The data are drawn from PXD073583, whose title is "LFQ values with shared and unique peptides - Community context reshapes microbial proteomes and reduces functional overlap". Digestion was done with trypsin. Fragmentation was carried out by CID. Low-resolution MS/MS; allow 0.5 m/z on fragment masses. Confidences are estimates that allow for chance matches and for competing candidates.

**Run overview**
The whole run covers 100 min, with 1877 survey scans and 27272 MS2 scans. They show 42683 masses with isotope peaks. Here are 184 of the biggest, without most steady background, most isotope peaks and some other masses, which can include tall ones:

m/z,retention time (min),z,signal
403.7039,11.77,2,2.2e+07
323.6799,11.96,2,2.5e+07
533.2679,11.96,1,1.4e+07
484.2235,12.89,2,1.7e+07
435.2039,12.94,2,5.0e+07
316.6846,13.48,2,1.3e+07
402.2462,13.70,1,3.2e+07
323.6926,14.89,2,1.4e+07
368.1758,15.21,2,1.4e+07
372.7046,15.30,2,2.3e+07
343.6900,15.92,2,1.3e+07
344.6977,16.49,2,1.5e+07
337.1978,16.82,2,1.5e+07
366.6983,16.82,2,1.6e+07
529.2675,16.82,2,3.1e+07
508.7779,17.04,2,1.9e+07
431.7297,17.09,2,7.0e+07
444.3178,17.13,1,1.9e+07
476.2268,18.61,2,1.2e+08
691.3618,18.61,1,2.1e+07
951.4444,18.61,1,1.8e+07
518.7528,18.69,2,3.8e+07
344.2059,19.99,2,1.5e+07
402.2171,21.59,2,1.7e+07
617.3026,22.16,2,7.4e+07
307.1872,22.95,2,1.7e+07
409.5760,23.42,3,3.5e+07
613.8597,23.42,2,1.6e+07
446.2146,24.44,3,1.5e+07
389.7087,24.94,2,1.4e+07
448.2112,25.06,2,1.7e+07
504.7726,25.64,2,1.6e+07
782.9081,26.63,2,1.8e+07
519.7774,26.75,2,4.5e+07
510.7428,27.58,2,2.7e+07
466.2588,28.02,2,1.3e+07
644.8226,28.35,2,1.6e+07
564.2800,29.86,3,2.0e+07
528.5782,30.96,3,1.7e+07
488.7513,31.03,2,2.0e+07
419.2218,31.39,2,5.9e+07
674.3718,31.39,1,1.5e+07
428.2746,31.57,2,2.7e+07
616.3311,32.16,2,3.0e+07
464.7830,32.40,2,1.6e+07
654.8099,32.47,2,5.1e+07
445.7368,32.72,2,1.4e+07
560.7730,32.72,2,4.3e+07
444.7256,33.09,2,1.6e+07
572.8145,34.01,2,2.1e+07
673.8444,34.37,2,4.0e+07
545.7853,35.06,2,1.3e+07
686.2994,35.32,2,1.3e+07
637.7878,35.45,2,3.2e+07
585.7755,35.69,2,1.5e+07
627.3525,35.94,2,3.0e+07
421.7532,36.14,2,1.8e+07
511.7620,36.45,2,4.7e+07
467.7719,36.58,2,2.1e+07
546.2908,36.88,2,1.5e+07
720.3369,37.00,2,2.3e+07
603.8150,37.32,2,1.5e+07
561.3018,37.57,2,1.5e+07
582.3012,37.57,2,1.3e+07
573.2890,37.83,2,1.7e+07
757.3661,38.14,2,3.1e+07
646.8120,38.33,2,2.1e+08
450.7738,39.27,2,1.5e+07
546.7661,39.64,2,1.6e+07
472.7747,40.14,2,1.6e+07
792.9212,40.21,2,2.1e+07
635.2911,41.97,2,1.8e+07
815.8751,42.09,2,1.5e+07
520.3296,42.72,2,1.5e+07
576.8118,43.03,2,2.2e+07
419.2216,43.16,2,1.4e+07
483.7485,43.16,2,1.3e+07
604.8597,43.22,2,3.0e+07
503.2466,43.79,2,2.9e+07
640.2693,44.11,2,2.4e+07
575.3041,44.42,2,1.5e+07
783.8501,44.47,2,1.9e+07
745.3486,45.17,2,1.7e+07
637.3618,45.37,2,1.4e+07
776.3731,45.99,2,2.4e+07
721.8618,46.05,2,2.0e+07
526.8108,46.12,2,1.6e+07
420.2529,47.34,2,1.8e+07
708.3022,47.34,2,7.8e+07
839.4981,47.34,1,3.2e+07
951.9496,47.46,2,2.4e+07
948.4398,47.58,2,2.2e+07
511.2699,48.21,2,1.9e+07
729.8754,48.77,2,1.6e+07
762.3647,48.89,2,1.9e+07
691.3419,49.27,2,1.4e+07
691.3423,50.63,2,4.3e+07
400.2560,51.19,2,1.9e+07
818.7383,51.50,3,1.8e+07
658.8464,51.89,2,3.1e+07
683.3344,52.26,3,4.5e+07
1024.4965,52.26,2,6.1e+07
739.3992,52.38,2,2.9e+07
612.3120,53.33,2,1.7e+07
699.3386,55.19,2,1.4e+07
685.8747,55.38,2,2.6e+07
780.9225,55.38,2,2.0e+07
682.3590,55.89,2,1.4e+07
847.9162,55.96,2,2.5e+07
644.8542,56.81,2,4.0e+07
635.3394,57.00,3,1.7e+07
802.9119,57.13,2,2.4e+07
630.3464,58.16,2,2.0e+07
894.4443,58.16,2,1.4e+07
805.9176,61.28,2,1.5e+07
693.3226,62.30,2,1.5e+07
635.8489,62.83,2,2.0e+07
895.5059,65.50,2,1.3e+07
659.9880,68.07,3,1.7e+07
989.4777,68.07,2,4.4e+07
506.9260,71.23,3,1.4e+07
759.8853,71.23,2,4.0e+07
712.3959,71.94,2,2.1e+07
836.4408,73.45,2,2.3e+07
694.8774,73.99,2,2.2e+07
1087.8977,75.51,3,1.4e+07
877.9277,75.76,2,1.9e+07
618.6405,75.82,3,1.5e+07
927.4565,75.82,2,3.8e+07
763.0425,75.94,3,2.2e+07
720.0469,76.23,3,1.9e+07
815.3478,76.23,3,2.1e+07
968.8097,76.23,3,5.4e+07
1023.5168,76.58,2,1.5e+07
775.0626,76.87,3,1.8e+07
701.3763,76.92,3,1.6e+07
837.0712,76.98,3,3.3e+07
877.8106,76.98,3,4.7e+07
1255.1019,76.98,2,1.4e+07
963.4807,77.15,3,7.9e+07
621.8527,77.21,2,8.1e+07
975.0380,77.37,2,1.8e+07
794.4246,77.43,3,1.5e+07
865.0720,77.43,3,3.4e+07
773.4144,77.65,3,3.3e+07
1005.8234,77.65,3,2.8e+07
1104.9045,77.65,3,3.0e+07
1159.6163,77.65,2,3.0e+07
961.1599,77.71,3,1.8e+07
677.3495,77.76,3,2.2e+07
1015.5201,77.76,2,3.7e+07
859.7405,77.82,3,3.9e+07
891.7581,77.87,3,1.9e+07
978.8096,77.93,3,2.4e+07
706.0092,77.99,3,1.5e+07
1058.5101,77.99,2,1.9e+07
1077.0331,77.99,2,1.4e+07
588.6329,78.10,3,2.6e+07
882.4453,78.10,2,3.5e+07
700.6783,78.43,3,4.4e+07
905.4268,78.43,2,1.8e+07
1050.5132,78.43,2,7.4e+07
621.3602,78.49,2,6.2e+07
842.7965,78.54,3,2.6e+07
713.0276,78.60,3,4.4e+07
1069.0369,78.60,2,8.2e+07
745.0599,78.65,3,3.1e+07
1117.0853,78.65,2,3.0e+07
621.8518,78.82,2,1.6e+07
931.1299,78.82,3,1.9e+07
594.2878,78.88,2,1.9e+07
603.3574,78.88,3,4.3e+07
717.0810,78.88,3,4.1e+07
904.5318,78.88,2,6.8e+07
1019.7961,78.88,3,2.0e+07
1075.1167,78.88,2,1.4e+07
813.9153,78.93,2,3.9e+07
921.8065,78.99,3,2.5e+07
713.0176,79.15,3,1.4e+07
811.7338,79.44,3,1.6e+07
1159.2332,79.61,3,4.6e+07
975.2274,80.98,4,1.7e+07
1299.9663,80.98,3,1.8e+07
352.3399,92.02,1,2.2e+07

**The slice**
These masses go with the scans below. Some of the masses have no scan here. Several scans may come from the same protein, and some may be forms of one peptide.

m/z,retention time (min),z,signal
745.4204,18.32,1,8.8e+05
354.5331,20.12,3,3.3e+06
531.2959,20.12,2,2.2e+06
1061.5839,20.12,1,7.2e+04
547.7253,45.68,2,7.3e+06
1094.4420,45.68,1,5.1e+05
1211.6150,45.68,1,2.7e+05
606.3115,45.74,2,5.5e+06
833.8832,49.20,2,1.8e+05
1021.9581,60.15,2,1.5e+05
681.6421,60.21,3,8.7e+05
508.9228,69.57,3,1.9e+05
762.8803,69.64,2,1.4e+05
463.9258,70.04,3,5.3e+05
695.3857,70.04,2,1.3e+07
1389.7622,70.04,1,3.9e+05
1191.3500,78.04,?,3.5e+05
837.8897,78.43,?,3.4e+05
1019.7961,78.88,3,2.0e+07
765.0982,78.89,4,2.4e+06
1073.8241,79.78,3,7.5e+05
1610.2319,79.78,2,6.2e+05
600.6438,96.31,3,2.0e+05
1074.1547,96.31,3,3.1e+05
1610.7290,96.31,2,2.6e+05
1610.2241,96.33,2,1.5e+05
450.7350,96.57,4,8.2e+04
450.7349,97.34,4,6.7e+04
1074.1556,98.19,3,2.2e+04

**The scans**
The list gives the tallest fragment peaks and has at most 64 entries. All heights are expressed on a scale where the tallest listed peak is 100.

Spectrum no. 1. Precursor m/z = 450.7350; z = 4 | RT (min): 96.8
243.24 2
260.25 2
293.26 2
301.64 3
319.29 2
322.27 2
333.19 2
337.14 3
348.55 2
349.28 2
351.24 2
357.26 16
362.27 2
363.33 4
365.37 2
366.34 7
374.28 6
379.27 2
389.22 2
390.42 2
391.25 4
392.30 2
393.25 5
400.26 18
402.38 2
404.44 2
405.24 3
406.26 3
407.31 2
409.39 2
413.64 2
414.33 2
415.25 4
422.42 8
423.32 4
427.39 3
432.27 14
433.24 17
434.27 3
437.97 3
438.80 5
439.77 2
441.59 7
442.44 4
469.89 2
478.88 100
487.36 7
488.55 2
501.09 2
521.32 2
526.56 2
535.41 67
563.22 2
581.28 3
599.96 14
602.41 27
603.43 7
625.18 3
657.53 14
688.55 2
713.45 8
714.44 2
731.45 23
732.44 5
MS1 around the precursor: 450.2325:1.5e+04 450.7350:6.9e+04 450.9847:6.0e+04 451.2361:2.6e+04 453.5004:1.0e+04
Ranking:
#1 FKHDADELLEDLNIK	confident
Peaks accounted for:
357.26  y_3-NH3 or b_9³⁺
374.28  y_3
400.26  b_10³⁺
422.42  b_7²⁺
478.88  b_8²⁺
487.36  y_4
488.55  y_4+i
535.41  b_9²⁺
599.96  b_10²⁺
602.41  y_5
603.43  y_5+i
657.53  b_11²⁺
731.45  y_6
732.44  y_6+i

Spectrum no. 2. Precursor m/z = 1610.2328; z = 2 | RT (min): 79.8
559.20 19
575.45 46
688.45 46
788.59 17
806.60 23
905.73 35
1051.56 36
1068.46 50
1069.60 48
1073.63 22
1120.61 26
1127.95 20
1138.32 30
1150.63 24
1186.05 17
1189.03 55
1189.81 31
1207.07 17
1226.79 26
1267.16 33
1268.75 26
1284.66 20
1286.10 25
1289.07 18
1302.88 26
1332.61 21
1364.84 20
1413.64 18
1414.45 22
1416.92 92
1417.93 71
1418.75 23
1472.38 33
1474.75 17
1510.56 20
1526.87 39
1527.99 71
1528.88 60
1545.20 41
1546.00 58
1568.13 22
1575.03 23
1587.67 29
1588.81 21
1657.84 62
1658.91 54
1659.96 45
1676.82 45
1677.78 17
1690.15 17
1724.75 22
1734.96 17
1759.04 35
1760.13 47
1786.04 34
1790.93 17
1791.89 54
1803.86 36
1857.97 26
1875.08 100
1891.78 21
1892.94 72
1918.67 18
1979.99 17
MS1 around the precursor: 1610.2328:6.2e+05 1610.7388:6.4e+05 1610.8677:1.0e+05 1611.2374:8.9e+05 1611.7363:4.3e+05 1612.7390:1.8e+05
Ranking:
#1 DYDYSFNYDYDTLQDLDNGDVITITIK	confident
Peaks accounted for:
575.45  y_5
688.45  y_6
1051.56  b_8-NH3
1068.46  b_8
1073.63  y_10
1189.03  y_11
1289.07  y_22²⁺
1332.61  y_23²⁺
1413.64  y_24²⁺
1416.92  y_13
1417.93  y_13+i
1545.20  y_14
1657.84  y_15
1658.91  y_15+i
1759.04  y_16
1760.13  y_16+i
1803.86  b_14
1918.67  b_15

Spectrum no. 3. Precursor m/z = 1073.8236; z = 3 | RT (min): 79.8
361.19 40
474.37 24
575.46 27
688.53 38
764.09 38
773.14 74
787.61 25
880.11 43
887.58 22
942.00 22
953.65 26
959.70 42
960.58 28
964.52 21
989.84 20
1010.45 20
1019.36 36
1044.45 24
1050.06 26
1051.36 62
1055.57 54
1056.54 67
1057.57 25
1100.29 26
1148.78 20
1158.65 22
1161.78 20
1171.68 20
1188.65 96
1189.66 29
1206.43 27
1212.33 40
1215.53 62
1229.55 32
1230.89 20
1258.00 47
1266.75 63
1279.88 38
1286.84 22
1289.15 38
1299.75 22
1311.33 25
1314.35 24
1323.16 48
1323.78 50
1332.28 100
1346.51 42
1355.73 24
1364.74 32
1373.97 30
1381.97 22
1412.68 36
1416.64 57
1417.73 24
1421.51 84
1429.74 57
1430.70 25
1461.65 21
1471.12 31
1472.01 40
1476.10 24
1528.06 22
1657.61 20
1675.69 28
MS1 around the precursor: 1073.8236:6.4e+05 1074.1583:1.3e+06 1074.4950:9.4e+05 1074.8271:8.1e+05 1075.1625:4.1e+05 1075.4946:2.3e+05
The same neutral mass as scan 2, in a different charge state and at about the same time. The peaks in common include scan 2's y_5, y_6, y_11, y_13 and y_23²⁺.
Ranking:
#1 DYDYSFNYDYDTLQDLDNGDVITITIK	confident
Peaks accounted for:
361.19  y_3
474.37  y_4
575.46  y_5
688.53  y_6
773.14  y_14²⁺
787.61  y_7
880.11  y_16²⁺
959.70  y_9
960.58  y_9+i
1019.36  y_18²⁺
1171.68  y_11-NH3
1188.65  y_11
1189.66  y_11+i
1215.53  y_21²⁺
1266.75  b_21²⁺
1314.35  b_22-H2O²⁺
1323.16  b_22²⁺
1332.28  y_23²⁺
1346.51  b_10
1364.74  b_23-H2O²⁺
1373.97  b_23²⁺
1416.64  y_13
1417.73  y_13+i
1461.65  b_11
1471.12  y_25²⁺
1657.61  b_13-H2O or y_15
1675.69  b_13

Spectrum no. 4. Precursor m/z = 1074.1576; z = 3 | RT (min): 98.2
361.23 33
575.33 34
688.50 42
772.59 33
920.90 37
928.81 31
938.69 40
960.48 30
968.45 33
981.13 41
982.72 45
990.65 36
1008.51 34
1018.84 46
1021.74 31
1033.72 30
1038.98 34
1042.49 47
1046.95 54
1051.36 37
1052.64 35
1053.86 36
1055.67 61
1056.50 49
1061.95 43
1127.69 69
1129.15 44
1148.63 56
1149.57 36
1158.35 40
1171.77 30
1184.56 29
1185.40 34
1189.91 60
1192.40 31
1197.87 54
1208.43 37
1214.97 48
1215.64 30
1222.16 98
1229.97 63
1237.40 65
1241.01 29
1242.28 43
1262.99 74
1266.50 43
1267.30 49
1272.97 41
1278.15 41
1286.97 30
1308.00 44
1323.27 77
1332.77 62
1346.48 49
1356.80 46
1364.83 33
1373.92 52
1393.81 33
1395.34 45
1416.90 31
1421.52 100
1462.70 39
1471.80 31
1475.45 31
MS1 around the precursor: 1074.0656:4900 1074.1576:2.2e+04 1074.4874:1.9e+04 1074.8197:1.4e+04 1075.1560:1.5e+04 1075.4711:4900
Ranking:
#1 DYDYSFNYDYDTLQDLDNGDVITITIK at M+1	leaning
#2 DYDYSFN[+0.9840]YDYDTLQDLDNGDVITITIK	doubtful
Fragments explained for the first candidate:
361.23  y_3
575.33  y_5
688.50  y_6
1158.35  y_20²⁺
1171.77  y_11-NH3
1214.97  y_21²⁺
1266.50  b_21²⁺
1323.27  b_22²⁺
1346.48  b_10
1373.92  b_23²⁺
1416.90  y_13

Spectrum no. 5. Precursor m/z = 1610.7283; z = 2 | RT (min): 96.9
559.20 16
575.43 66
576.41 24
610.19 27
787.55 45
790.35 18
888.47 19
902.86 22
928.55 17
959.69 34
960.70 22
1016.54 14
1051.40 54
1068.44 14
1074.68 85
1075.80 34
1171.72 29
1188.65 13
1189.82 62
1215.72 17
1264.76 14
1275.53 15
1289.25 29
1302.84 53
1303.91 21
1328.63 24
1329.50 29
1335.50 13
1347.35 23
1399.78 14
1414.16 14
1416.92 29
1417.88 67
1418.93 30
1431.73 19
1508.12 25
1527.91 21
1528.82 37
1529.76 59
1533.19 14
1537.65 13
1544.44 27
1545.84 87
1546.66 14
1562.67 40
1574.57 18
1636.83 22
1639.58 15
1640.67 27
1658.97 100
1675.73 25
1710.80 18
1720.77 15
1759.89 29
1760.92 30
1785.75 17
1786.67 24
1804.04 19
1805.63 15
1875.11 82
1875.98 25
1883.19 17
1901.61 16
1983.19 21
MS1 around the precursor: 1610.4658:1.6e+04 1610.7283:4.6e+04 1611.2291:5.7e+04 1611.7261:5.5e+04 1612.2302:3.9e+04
Against scan 2, this peptide measures about 0.99 Da heavier. The peaks in common include scan 2's b_8, y_5 and y_22²⁺.
Ranking:
#1 DYDYSFNYDYDTLQDLDN[+0.9840]GDVITITIK	fairly confident
Peaks accounted for:
575.43  y_5
576.41  y_5+i
787.55  y_7
888.47  b_7-NH3
959.69  y_9
960.70  y_9+i
1051.40  b_8-NH3
1068.44  b_8
1074.68  y_10
1075.80  y_10+i
1171.72  y_11-H2O
1189.82  y_11
1215.72  y_21²⁺
1289.25  y_22²⁺
1302.84  y_12
1303.91  y_12+i
1328.63  b_10-H2O
1329.50  b_10-NH3
1399.78  y_13-H2O
1414.16  y_24²⁺
1417.88  y_13
1418.93  y_13+i
1527.91  y_14-H2O
1528.82  y_14-NH3
1545.84  y_14
1546.66  y_14+i
1562.67  b_12
1658.97  y_15
1675.73  b_13
1759.89  y_16
1760.92  y_16+i
1785.75  b_14-H2O
1875.11  y_17
1875.98  y_17+i

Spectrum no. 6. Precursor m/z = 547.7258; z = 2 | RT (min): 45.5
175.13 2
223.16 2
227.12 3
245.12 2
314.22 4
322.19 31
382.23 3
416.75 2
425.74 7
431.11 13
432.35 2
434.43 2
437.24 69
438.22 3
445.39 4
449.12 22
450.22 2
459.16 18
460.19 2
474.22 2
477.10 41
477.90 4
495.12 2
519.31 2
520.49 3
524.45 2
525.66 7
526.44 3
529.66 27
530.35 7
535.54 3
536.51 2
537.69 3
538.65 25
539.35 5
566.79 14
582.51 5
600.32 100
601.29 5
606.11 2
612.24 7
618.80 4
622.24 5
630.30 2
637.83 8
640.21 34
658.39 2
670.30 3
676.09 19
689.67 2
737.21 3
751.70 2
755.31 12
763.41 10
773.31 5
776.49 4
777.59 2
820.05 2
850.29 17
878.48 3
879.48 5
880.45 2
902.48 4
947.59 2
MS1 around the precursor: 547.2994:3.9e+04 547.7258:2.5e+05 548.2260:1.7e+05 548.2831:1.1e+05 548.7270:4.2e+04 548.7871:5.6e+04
Ranking:
#1 EDSYYDFR	confident
Peaks accounted for:
175.13  y_1
227.12  b_2-H2O
245.12  b_2
314.22  b_3-H2O
322.19  y_2
382.23  y_5²⁺
425.74  y_6²⁺
437.24  y_3
438.22  y_3+i
477.10  b_4-H2O
477.90  b_4-H2O+i
495.12  b_4
538.65  precursor-H2O²⁺
600.32  y_4
601.29  y_4+i
640.21  b_5-H2O
755.31  b_6-H2O
763.41  y_5
773.31  b_6
850.29  y_6

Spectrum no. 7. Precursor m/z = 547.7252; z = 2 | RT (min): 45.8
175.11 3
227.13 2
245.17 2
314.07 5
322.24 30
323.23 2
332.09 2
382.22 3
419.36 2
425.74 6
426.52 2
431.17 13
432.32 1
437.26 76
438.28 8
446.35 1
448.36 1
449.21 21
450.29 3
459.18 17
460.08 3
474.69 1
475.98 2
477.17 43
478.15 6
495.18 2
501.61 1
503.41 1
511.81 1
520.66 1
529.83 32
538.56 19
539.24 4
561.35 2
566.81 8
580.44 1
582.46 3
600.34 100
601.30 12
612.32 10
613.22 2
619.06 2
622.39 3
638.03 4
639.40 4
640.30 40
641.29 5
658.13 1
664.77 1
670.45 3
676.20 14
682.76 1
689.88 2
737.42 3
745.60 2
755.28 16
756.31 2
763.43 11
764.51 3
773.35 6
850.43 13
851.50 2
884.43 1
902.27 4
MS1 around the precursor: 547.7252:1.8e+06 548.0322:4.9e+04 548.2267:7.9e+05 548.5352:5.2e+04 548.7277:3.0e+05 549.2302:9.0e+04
Same precursor as scan 6 and at about the same time. Recurring here: that scan's y_1, y_2, y_3, y_4, y_5, y_5²⁺, y_6 and y_6²⁺.
Ranking:
#1 EDSYYDFR	confident
Peaks accounted for:
175.11  y_1
245.17  b_2
314.07  b_3-H2O
322.24  y_2
382.22  y_5²⁺
425.74  y_6²⁺
437.26  y_3
438.28  y_3+i
477.17  b_4-H2O
478.15  b_4-H2O+i
538.56  precursor-H2O²⁺
582.46  y_4-H2O
600.34  y_4
601.30  y_4+i
640.30  b_5-H2O
755.28  b_6-H2O
763.43  y_5
764.51  y_5+i
773.35  b_6
850.43  y_6
851.50  y_6+i

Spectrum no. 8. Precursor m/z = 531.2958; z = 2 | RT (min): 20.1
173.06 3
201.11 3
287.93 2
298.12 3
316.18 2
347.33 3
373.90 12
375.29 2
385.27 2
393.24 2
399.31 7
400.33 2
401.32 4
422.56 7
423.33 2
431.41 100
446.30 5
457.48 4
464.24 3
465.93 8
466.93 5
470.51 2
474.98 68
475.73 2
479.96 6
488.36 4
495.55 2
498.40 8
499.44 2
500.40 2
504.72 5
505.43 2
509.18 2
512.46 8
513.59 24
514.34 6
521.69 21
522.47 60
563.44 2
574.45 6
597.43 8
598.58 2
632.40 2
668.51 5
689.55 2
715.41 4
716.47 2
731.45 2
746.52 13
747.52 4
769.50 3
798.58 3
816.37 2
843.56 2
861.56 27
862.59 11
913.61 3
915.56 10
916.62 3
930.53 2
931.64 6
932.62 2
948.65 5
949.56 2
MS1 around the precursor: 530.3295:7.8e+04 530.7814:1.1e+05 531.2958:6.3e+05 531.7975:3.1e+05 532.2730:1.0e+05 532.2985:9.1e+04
Ranking:
#1 LSN[+0.9840]GDKVTVK	confident
Peaks accounted for:
201.11  b_2
298.12  b_3-H2O
316.18  b_3
347.33  y_3
373.90  y_7²⁺
431.41  y_8²⁺
446.30  y_4
474.98  y_9²⁺
488.36  b_5
522.47  precursor-H2O²⁺
574.45  y_5
689.55  y_6
715.41  b_7
716.47  b_7+i
746.52  y_7
747.52  y_7+i
843.56  y_8-H2O
861.56  y_8
862.59  y_8+i
915.56  b_9
916.62  b_9+i
930.53  y_9-H2O
931.64  y_9-NH3
932.62  y_9-NH3+i
948.65  y_9
949.56  y_9+i

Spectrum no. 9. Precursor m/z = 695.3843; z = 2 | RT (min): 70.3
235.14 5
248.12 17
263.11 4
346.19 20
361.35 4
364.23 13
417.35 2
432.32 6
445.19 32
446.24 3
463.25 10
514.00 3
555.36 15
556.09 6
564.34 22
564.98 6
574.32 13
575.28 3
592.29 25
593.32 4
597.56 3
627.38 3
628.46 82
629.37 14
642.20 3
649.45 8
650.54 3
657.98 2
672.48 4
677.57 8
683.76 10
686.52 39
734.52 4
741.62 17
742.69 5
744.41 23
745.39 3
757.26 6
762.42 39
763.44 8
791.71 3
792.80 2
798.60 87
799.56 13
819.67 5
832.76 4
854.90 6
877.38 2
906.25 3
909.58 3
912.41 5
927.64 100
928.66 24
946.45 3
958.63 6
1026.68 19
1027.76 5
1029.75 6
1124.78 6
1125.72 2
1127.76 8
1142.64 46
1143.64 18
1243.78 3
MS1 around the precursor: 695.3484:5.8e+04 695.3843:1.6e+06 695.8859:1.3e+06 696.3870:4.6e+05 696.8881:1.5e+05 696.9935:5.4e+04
Ranking:
#1 DFTVEGLPVAITK	confident
Peaks accounted for:
235.14  a_2
248.12  y_2
263.11  b_2
346.19  b_3-H2O
361.35  y_3
364.23  b_3
432.32  y_4
445.19  b_4-H2O
463.25  b_4
514.00  y_10²⁺
555.36  y_11-H2O²⁺
564.34  a_5
574.32  b_5-H2O
592.29  b_5
593.32  b_5+i
628.46  y_6
629.37  y_6+i
649.45  b_6
650.54  b_6+i
686.52  precursor-H2O²⁺
734.52  a_7
741.62  y_7
742.69  y_7+i
744.41  b_7-H2O
745.39  b_7-H2O+i
762.42  b_7
763.44  b_7+i
798.60  y_8
799.56  y_8+i
909.58  y_9-H2O
927.64  y_9
928.66  y_9+i
958.63  b_9
1026.68  y_10
1027.76  y_10+i
1124.78  b_11-H2O
1125.72  b_11-H2O+i
1127.76  y_11
1142.64  b_11
1143.64  b_11+i
1243.78  b_12

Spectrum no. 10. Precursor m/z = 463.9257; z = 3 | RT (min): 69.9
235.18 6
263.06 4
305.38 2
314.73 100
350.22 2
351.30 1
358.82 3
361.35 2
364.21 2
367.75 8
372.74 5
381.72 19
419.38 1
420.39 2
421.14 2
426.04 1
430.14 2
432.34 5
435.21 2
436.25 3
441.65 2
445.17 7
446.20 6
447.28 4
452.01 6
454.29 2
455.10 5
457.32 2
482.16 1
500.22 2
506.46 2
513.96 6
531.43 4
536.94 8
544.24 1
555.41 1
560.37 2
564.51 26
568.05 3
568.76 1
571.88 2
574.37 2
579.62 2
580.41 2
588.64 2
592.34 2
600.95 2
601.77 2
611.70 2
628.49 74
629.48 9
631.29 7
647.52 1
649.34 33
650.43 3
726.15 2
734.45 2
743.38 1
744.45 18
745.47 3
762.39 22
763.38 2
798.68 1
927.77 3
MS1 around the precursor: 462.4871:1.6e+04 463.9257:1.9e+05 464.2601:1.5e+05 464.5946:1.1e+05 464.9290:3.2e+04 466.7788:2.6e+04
Same neutral mass as scan 9, in a different charge state and at about the same time. Recurring here: scan 9's b_2, b_5, b_6, b_7, y_4, y_6 and y_10²⁺.
Ranking:
#1 DFTVEGLPVAITK	confident
Peaks accounted for:
235.18  a_2
263.06  b_2
314.73  y_6²⁺
372.74  b_7-H2O²⁺
381.72  b_7²⁺
432.34  y_4
445.17  b_4-H2O
513.96  y_10²⁺
531.43  y_5
564.51  y_11²⁺
592.34  b_5
628.49  y_6
629.48  y_6+i
631.29  b_6-H2O
649.34  b_6
650.43  b_6+i
744.45  b_7-H2O
745.47  b_7-H2O+i
762.39  b_7
763.38  b_7+i

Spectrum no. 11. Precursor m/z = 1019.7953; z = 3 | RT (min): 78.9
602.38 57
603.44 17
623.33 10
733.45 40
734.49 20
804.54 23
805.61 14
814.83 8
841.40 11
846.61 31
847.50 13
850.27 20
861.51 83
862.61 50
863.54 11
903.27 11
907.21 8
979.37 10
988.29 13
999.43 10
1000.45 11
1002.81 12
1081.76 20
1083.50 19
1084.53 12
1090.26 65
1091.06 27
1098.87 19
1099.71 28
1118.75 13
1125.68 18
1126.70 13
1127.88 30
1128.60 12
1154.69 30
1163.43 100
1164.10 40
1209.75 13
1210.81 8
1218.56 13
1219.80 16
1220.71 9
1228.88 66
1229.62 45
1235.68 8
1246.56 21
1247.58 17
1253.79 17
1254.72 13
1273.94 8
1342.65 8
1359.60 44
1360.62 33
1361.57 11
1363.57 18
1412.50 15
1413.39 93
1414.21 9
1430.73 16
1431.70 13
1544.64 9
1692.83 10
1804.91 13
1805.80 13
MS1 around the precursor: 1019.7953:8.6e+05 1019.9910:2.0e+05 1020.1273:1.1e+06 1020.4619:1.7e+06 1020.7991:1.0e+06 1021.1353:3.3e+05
Ranking:
#1 YDDTQSDEEYIANFIQTYGAMPTAVSK	fairly confident
Peaks accounted for:
602.38  y_6
603.44  y_6+i
623.33  b_5
733.45  y_7
734.49  y_7+i
804.54  y_8
805.61  y_8+i
814.83  y_15²⁺
846.61  b_14²⁺
850.27  y_16²⁺
861.51  y_9
862.61  y_9+i
903.27  b_15²⁺
988.29  y_18²⁺
1083.50  b_9
1084.53  b_9+i
1090.26  b_18-H2O²⁺
1118.75  b_19-H2O²⁺
1125.68  y_11
1126.70  y_11+i
1127.88  b_19²⁺
1163.43  b_20²⁺
1218.56  a_10 or y_22²⁺
1219.80  b_21-H2O²⁺
1228.88  b_21²⁺
1235.68  y_12-H2O
1246.56  b_10
1247.58  b_10+i
1253.79  y_12
1254.72  y_12+i
1273.94  y_23-NH3²⁺
1342.65  b_11-NH3
1359.60  b_11
1360.62  b_11+i
1430.73  b_12
1431.70  b_12+i
1544.64  b_13
1804.91  b_15
1805.80  b_15+i

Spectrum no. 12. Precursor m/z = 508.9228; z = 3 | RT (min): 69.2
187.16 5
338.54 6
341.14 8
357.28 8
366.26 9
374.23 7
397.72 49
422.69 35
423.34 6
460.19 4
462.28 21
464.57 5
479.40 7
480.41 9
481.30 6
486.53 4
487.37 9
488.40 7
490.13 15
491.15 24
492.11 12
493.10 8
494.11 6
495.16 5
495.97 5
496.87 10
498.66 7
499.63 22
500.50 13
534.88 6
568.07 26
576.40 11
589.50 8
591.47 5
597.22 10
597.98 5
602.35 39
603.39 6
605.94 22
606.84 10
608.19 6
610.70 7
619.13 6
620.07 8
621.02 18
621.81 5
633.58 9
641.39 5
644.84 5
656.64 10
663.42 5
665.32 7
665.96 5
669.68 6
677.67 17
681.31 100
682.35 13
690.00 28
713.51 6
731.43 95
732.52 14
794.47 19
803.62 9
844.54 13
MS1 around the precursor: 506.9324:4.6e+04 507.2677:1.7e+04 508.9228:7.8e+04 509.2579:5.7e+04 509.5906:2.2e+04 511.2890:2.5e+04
Relative to scan 1, the neutral mass is about 275.16 Da lighter. The peaks in common include scan 1's y_3, y_4, y_5 and y_6. Shifted by that mass, divided by the ion's charge: that scan's b_8²⁺ to 341.14 (b_6²⁺ here), b_9²⁺ to 397.72 (b_7²⁺ here), b_10²⁺ to 462.28 (b_8²⁺ here).
Ranking:
#1 HDADELLEDLNIK	confident
Peaks accounted for:
341.14  b_6²⁺
357.28  y_3-NH3 or y_6-H2O²⁺
366.26  y_6²⁺
374.23  y_3
397.72  b_7²⁺
422.69  y_7²⁺
462.28  b_8²⁺
479.40  y_8²⁺
487.37  y_4
576.40  b_10²⁺
602.35  y_5
603.39  y_5+i
633.58  b_11²⁺
681.31  b_6
682.35  b_6+i
690.00  b_12²⁺
731.43  y_6
732.52  y_6+i
794.47  b_7
844.54  y_7

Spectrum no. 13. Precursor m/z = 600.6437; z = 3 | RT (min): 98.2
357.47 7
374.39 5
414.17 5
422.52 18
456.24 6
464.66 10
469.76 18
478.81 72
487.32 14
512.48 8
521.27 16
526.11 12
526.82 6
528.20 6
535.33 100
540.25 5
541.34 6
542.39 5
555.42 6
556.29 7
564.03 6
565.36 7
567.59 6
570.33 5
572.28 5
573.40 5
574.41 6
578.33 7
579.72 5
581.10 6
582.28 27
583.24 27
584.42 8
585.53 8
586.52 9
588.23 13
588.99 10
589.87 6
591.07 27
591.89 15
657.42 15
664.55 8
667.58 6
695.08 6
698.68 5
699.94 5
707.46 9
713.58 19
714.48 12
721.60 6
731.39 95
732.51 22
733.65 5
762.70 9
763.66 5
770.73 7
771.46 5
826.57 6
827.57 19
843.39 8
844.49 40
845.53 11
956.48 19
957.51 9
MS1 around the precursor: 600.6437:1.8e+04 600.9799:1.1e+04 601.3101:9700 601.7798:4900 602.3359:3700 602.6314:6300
The same neutral mass as scan 1, in a different charge state. The peaks in common include that scan's b_8²⁺, b_9²⁺, b_11²⁺, y_3, y_4 and y_6.
Ranking:
#1 FKHDADELLEDLNIK	confident
Peaks accounted for:
374.39  y_3
422.52  b_7²⁺ or y_7²⁺
469.76  b_8-H2O²⁺
478.81  b_8²⁺
487.32  y_4
528.20  b_4
535.33  b_9²⁺
582.28  b_5-NH3
657.42  b_11²⁺
731.39  y_6
732.51  y_6+i
827.57  b_14²⁺
843.39  b_7
844.49  y_7
845.53  y_7+i
956.48  b_8

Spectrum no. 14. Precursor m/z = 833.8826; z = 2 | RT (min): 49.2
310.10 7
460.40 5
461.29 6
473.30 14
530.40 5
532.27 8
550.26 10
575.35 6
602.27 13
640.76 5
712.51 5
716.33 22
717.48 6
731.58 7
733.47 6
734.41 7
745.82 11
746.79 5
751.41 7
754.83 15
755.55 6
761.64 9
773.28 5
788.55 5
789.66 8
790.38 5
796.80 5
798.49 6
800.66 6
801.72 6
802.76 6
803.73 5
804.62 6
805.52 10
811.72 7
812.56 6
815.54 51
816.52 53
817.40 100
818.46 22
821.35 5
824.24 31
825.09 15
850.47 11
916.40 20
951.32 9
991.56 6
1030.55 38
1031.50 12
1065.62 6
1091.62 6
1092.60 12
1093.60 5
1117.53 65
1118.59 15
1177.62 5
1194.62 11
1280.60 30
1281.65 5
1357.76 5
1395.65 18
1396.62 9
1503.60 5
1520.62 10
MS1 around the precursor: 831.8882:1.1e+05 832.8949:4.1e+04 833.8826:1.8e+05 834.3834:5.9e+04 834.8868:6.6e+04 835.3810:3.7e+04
Ranking:
#1 ASLDYSNVTNEYYK	confident
Peaks accounted for:
310.10  y_2
473.30  y_3
532.27  b_5-H2O
550.26  b_5
602.27  y_4
640.76  y_10²⁺
716.33  y_5
717.48  y_5+i
733.47  b_7-H2O
734.41  b_7-NH3
745.82  y_12-H2O²⁺
751.41  b_7
754.83  y_12²⁺
798.49  y_13²⁺
817.40  y_6
818.46  y_6+i
850.47  b_8
916.40  y_7
951.32  b_9
1030.55  y_8
1031.50  y_8+i
1065.62  b_10
1117.53  y_9
1118.59  y_9+i
1177.62  b_11-NH3
1194.62  b_11
1280.60  y_10
1281.65  y_10+i
1395.65  y_11
1396.62  y_11+i
1503.60  b_13-NH3
1520.62  b_13

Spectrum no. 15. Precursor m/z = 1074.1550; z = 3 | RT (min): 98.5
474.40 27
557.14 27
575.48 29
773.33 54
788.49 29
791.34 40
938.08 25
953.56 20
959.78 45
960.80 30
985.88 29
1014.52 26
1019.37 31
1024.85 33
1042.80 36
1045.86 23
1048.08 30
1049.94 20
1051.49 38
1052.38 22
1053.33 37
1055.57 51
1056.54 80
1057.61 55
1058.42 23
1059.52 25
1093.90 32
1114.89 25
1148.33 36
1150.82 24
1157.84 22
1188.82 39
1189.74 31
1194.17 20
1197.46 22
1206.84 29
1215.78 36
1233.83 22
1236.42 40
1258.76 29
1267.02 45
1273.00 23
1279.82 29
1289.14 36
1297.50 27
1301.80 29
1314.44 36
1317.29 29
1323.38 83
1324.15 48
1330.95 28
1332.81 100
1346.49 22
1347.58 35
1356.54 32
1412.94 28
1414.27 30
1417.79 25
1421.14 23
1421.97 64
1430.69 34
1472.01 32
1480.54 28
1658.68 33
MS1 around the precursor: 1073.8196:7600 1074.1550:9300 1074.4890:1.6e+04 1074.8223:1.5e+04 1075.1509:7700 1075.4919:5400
The same neutral mass as scan 5, in a different charge state, but 2 min later. Shared peaks include scan 5's y_5, y_13, y_21²⁺, y_22²⁺ and y_24²⁺.
Ranking:
#1 DYDYSFNYDYDTLQDLDN[+0.9840]GDVITITIK	leaning
#2 DYDYSFN[+0.9840]YDYDTLQDLDNGDVITITIK	doubtful
#3 DYDYSFNYDYDTLQ[+0.9840]DLDNGDVITITIK	doubtful
Fragments explained for the first candidate:
474.40  y_4
557.14  b_4
575.48  y_5
773.33  y_14²⁺ or b_6-H2O
791.34  b_6
938.08  y_17²⁺
959.78  y_9 or b_15²⁺
1019.37  y_18²⁺
1206.84  y_21-H2O²⁺
1215.78  y_21²⁺
1267.02  b_21²⁺
1289.14  y_22²⁺
1323.38  b_22²⁺
1332.81  y_23²⁺
1346.49  b_10
1414.27  y_24²⁺
1417.79  y_13
1430.69  b_24²⁺
1472.01  y_25²⁺

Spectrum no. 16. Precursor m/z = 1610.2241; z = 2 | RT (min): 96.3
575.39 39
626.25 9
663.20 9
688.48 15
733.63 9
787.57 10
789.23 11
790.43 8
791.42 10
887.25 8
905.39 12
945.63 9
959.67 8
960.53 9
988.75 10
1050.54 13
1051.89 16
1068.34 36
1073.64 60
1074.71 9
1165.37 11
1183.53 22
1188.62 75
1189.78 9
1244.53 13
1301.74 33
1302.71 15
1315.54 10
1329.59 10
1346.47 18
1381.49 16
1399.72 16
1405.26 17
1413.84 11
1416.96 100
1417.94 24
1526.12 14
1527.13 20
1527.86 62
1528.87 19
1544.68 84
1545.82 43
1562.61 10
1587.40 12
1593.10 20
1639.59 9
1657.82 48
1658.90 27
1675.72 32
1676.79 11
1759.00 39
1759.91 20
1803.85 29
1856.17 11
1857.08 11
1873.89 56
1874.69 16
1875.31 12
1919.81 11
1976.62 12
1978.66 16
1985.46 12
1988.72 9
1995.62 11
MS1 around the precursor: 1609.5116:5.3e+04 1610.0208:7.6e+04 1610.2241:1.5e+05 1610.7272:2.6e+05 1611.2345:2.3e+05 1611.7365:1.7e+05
Same neutral mass as scan 3, at another charge, but 17 min later. The peaks in common include that scan's b_10, b_13, y_5, y_6, y_7, y_9, y_11 and y_13.
Ranking:
#1 DYDYSFNYDYDTLQDLDNGDVITITIK	confident
Peaks accounted for:
575.39  y_5
626.25  b_5-H2O
688.48  y_6
787.57  y_7
791.42  b_6
887.25  b_7-H2O
905.39  b_7
959.67  y_9
1050.54  b_8-H2O
1068.34  b_8
1073.64  y_10
1074.71  y_10+i
1165.37  b_9-H2O
1183.53  b_9
1188.62  y_11
1189.78  y_11+i
1301.74  y_12
1302.71  y_12+i
1329.59  b_10-NH3
1346.47  b_10
1399.72  y_13-NH3
1413.84  y_24²⁺
1416.96  y_13
1417.94  y_13+i
1544.68  y_14
1545.82  y_14+i
1562.61  b_12
1657.82  y_15
1658.90  y_15+i
1675.72  b_13
1676.79  b_13+i
1759.00  y_16
1759.91  y_16+i
1803.85  b_14
1873.89  y_17

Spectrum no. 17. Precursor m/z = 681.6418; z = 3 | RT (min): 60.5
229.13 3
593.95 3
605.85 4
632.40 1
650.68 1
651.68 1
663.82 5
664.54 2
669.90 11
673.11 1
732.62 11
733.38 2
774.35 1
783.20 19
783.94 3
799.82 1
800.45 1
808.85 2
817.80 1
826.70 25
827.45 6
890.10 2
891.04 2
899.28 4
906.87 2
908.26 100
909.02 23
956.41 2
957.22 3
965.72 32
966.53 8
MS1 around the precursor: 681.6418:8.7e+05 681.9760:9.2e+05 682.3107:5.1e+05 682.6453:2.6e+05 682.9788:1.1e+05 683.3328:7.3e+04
Ranking:
#1 IDYSTYNYDYLSHNFK	confident
Peaks accounted for:
229.13  b_2
593.95  y_9²⁺
605.85  y_14³⁺
732.62  y_11²⁺
783.20  y_12²⁺
826.70  y_13²⁺
908.26  y_14²⁺ or y_7
956.41  y_15-H2O²⁺
965.72  y_15²⁺

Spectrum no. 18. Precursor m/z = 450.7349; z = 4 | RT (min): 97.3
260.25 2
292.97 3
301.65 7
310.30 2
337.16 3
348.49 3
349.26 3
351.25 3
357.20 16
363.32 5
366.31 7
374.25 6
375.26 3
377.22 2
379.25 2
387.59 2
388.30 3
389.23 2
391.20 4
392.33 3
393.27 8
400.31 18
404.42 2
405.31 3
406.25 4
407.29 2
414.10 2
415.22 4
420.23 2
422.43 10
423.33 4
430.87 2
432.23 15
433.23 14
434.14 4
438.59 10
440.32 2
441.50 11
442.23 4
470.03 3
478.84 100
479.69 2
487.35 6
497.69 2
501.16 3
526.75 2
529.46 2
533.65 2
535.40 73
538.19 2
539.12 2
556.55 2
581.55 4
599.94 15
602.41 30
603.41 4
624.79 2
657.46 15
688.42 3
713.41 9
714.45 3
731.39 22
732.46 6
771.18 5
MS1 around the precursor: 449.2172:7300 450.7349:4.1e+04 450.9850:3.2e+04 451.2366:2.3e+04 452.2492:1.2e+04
The same precursor as scan 1 and at about the same time. The peaks in common include that scan's b_9²⁺, b_10²⁺, b_10³⁺, b_11²⁺, y_3, y_4, y_5 and y_6.
Ranking:
#1 FKHDADELLEDLNIK	confident
Peaks accounted for:
260.25  y_2
357.20  y_3-NH3 or b_9³⁺
374.25  y_3
400.31  b_10³⁺
422.43  b_7²⁺
438.59  b_11³⁺
478.84  b_8²⁺
487.35  y_4
535.40  b_9²⁺
599.94  b_10²⁺
602.41  y_5
603.41  y_5+i
657.46  b_11²⁺
713.41  y_6-H2O
731.39  y_6
732.46  y_6+i

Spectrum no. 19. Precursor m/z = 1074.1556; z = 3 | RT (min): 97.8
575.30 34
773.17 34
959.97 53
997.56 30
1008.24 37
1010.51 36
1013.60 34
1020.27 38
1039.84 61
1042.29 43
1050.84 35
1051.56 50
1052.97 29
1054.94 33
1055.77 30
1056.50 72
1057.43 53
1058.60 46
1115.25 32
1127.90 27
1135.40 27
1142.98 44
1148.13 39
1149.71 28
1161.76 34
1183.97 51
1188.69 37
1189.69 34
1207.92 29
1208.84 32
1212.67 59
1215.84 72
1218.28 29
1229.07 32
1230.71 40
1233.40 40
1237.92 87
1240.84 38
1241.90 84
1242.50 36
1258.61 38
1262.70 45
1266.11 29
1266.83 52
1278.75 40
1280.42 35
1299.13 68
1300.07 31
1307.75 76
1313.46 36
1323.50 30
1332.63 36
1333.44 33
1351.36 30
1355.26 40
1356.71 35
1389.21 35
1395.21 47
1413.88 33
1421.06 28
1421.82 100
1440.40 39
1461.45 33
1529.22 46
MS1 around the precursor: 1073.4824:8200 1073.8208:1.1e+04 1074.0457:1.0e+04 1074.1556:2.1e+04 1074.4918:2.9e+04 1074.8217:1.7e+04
Ranking:
#1 DYDYSFNYDYDTLQDLDNGDVITITIK at M+1	doubtful
#2 DYDYSFNYDYDTLQDLDN[+0.9840]GDVITITIK	doubtful
#3 DYDYSFN[+0.9840]YDYDTLQDLDNGDVITITIK	doubtful
#4 DYDYSFNYDYDTLQ[+0.9840]DLDNGDVITITIK	doubtful
Fragments explained for the first candidate:
575.30  y_5
773.17  y_14²⁺
959.97  b_15²⁺
1188.69  y_11
1189.69  y_11+i
1207.92  b_20-H2O²⁺
1266.83  b_21²⁺
1332.63  y_23²⁺
1413.88  y_24²⁺
1421.06  b_24-H2O²⁺
1461.45  b_11

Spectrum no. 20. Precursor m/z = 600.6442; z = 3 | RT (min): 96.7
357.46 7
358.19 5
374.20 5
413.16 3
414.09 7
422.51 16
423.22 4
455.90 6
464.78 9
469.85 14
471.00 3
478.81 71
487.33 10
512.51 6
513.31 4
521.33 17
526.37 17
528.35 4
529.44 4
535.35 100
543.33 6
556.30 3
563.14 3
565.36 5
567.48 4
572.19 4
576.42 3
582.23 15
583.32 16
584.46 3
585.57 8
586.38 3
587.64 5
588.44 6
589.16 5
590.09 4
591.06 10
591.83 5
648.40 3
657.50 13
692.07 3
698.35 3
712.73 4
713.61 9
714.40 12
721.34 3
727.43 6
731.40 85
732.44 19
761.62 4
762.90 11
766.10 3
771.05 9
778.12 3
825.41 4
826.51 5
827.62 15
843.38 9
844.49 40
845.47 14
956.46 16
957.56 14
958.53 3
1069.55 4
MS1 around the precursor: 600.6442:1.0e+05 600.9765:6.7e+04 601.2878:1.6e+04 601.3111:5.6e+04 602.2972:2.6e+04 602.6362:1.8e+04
The same neutral mass as scan 1, in a different charge state and at about the same time. The peaks in common include that scan's b_8²⁺, b_9²⁺, b_11²⁺, y_3, y_4 and y_6.
Ranking:
#1 FKHDADELLEDLNIK	confident
Peaks accounted for:
374.20  y_3
422.51  b_7²⁺ or y_7²⁺
469.85  b_8-H2O²⁺
478.81  b_8²⁺
487.33  y_4
526.37  b_9-H2O²⁺
528.35  b_4
535.35  b_9²⁺
582.23  b_5-NH3
657.50  b_11²⁺
731.40  y_6
732.44  y_6+i
762.90  y_13²⁺
771.05  b_13²⁺
827.62  b_14²⁺
843.38  b_7
844.49  y_7
845.47  y_7+i
956.46  b_8
1069.55  b_9

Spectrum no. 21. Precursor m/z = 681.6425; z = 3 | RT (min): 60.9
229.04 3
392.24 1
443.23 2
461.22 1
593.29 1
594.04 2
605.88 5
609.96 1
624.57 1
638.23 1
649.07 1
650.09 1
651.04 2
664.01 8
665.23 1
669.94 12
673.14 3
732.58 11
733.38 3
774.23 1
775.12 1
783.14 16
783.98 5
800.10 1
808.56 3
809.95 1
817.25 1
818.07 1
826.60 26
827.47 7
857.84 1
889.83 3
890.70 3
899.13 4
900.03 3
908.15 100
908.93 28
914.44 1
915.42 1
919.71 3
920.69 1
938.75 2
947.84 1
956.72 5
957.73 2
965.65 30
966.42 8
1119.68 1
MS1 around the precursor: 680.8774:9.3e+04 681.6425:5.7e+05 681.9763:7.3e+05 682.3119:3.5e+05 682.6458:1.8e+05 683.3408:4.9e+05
The same precursor as scan 17 and at about the same time. Shared peaks include scan 17's b_2, y_11²⁺, y_12²⁺, y_13²⁺, y_14³⁺ and y_15²⁺.
Ranking:
#1 IDYSTYNYDYLSHNFK	confident
Peaks accounted for:
229.04  b_2
605.88  y_14³⁺
651.04  y_10²⁺
732.58  y_11²⁺
783.14  y_12²⁺
826.60  y_13²⁺
908.15  y_14²⁺
965.65  y_15²⁺

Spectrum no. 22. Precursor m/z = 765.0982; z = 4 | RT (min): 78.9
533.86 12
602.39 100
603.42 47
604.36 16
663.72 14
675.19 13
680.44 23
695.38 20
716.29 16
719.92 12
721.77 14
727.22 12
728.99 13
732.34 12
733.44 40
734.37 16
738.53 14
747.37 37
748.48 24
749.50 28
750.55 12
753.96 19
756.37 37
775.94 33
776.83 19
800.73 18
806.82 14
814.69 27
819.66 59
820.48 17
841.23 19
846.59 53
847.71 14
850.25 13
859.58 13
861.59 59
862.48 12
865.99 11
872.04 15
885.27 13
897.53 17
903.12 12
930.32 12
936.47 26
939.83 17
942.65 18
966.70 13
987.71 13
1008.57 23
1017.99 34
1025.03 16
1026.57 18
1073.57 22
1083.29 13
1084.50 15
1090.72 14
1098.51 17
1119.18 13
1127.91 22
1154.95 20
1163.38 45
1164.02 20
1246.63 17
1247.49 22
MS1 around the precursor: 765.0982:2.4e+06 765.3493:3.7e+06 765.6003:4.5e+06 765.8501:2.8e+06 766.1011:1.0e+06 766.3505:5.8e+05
Same neutral mass as scan 11, at another charge and at about the same time. The peaks in common include scan 11's b_14²⁺, b_15²⁺, b_20²⁺, y_6, y_7, y_9, y_15²⁺ and y_16²⁺.
Ranking:
#1 YDDTQSDEEYIANFIQTYGAMPTAVSK	fairly confident
Peaks accounted for:
602.39  y_6
603.42  y_6+i
733.44  y_7
734.37  y_7+i
814.69  y_15²⁺
846.59  b_14²⁺
850.25  y_16²⁺
861.59  y_9
862.48  y_9+i
903.12  b_15²⁺
1083.29  b_9
1163.38  b_20²⁺

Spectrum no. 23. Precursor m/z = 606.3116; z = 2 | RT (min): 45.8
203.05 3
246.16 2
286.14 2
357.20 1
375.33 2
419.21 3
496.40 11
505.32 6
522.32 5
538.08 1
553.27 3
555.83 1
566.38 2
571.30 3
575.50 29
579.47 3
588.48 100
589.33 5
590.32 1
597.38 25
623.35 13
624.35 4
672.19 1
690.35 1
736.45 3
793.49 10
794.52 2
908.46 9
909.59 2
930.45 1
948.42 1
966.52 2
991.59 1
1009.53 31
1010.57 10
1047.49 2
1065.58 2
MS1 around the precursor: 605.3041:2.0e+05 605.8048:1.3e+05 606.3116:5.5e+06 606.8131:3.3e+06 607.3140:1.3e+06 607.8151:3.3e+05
Ranking:
#1 TTTDGITFEVK	confident
Peaks accounted for:
203.05  b_2
246.16  y_2
286.14  b_3-H2O
375.33  y_3
419.21  b_4
496.40  y_9-H2O²⁺
522.32  y_4
571.30  b_6-H2O
589.33  b_6
590.32  b_6+i
597.38  precursor-H2O²⁺
623.35  y_5
624.35  y_5+i
690.35  b_7
736.45  y_6
793.49  y_7
794.52  y_7+i
908.46  y_8
909.59  y_8+i
948.42  b_9-H2O
966.52  b_9
991.59  y_9-H2O
1009.53  y_9
1010.57  y_9+i
1047.49  b_10-H2O
1065.58  b_10

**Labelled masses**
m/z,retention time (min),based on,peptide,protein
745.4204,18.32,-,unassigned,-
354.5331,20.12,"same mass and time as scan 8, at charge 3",LSN[+0.9840]GDKVTVK,Zinc-ribbon domain-containing protein (A0A1M6B3I8)
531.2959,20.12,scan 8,LSN[+0.9840]GDKVTVK,Zinc-ribbon domain-containing protein (A0A1M6B3I8)
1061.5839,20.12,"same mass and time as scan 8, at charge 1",LSN[+0.9840]GDKVTVK,Zinc-ribbon domain-containing protein (A0A1M6B3I8)
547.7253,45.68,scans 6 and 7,EDSYYDFR,Zinc-ribbon domain-containing protein (A0A1M6B3I8)
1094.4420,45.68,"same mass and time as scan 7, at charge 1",EDSYYDFR,Zinc-ribbon domain-containing protein (A0A1M6B3I8)
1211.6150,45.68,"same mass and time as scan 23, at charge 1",TTTDGITFEVK,Zinc-ribbon domain-containing protein (A0A1M6B3I8)
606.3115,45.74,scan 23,TTTDGITFEVK,Zinc-ribbon domain-containing protein (A0A1M6B3I8)
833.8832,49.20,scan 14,ASLDYSNVTNEYYK,Zinc-ribbon domain-containing protein (A0A1M6B3I8)
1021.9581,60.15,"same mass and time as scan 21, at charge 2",IDYSTYNYDYLSHNFK,Zinc-ribbon domain-containing protein (A0A1M6B3I8)
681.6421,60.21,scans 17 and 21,IDYSTYNYDYLSHNFK,Zinc-ribbon domain-containing protein (A0A1M6B3I8)
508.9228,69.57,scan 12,HDADELLEDLNIK,Zinc-ribbon domain-containing protein (A0A1M6B3I8)
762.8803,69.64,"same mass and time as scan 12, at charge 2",HDADELLEDLNIK,Zinc-ribbon domain-containing protein (A0A1M6B3I8)
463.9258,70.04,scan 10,DFTVEGLPVAITK,Zinc-ribbon domain-containing protein (A0A1M6B3I8)
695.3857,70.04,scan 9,DFTVEGLPVAITK,Zinc-ribbon domain-containing protein (A0A1M6B3I8)
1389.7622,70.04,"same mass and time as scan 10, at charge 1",DFTVEGLPVAITK,Zinc-ribbon domain-containing protein (A0A1M6B3I8)
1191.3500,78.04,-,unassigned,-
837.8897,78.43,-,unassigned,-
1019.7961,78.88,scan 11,YDDTQSDEEYIANFIQTYGAMPTAVSK,Zinc-ribbon domain-containing protein (A0A1M6B3I8)
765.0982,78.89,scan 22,YDDTQSDEEYIANFIQTYGAMPTAVSK,Zinc-ribbon domain-containing protein (A0A1M6B3I8)
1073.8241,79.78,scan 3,DYDYSFNYDYDTLQDLDNGDVITITIK,Zinc-ribbon domain-containing protein (A0A1M6B3I8)
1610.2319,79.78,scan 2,DYDYSFNYDYDTLQDLDNGDVITITIK,Zinc-ribbon domain-containing protein (A0A1M6B3I8)
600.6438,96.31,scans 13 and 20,FKHDADELLEDLNIK,Zinc-ribbon domain-containing protein (A0A1M6B3I8)
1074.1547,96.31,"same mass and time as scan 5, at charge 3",DYDYSFNYDYDTLQDLDN[+0.9840]GDVITITIK,Zinc-ribbon domain-containing protein (A0A1M6B3I8)
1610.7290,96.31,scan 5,DYDYSFNYDYDTLQDLDN[+0.9840]GDVITITIK,Zinc-ribbon domain-containing protein (A0A1M6B3I8)
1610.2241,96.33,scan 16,DYDYSFNYDYDTLQDLDNGDVITITIK,Zinc-ribbon domain-containing protein (A0A1M6B3I8)
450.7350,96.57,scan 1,FKHDADELLEDLNIK,Zinc-ribbon domain-containing protein (A0A1M6B3I8)
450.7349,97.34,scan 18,FKHDADELLEDLNIK,Zinc-ribbon domain-containing protein (A0A1M6B3I8)
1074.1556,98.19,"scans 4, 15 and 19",DYDYSFNYDYDTLQDLDN[+0.9840]GDVITITIK (site uncertain),Zinc-ribbon domain-containing protein (A0A1M6B3I8)

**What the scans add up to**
- Scans 1, 2, 3, 4, 5, 6, 7, 8, 9, 10, 11, 12, 13, 14, 15, 16, 17, 18, 20, 21, 22 and 23: 10 peptides of Zinc-ribbon domain-containing protein (SAMN02745229_03081, A0A1M6B3I8, Butyrivibrio fibrisolvens). These scans cover residues 186-221, 248-328, 383-390 and 430-445 of its 536 residues. Scan 19 may belong here too.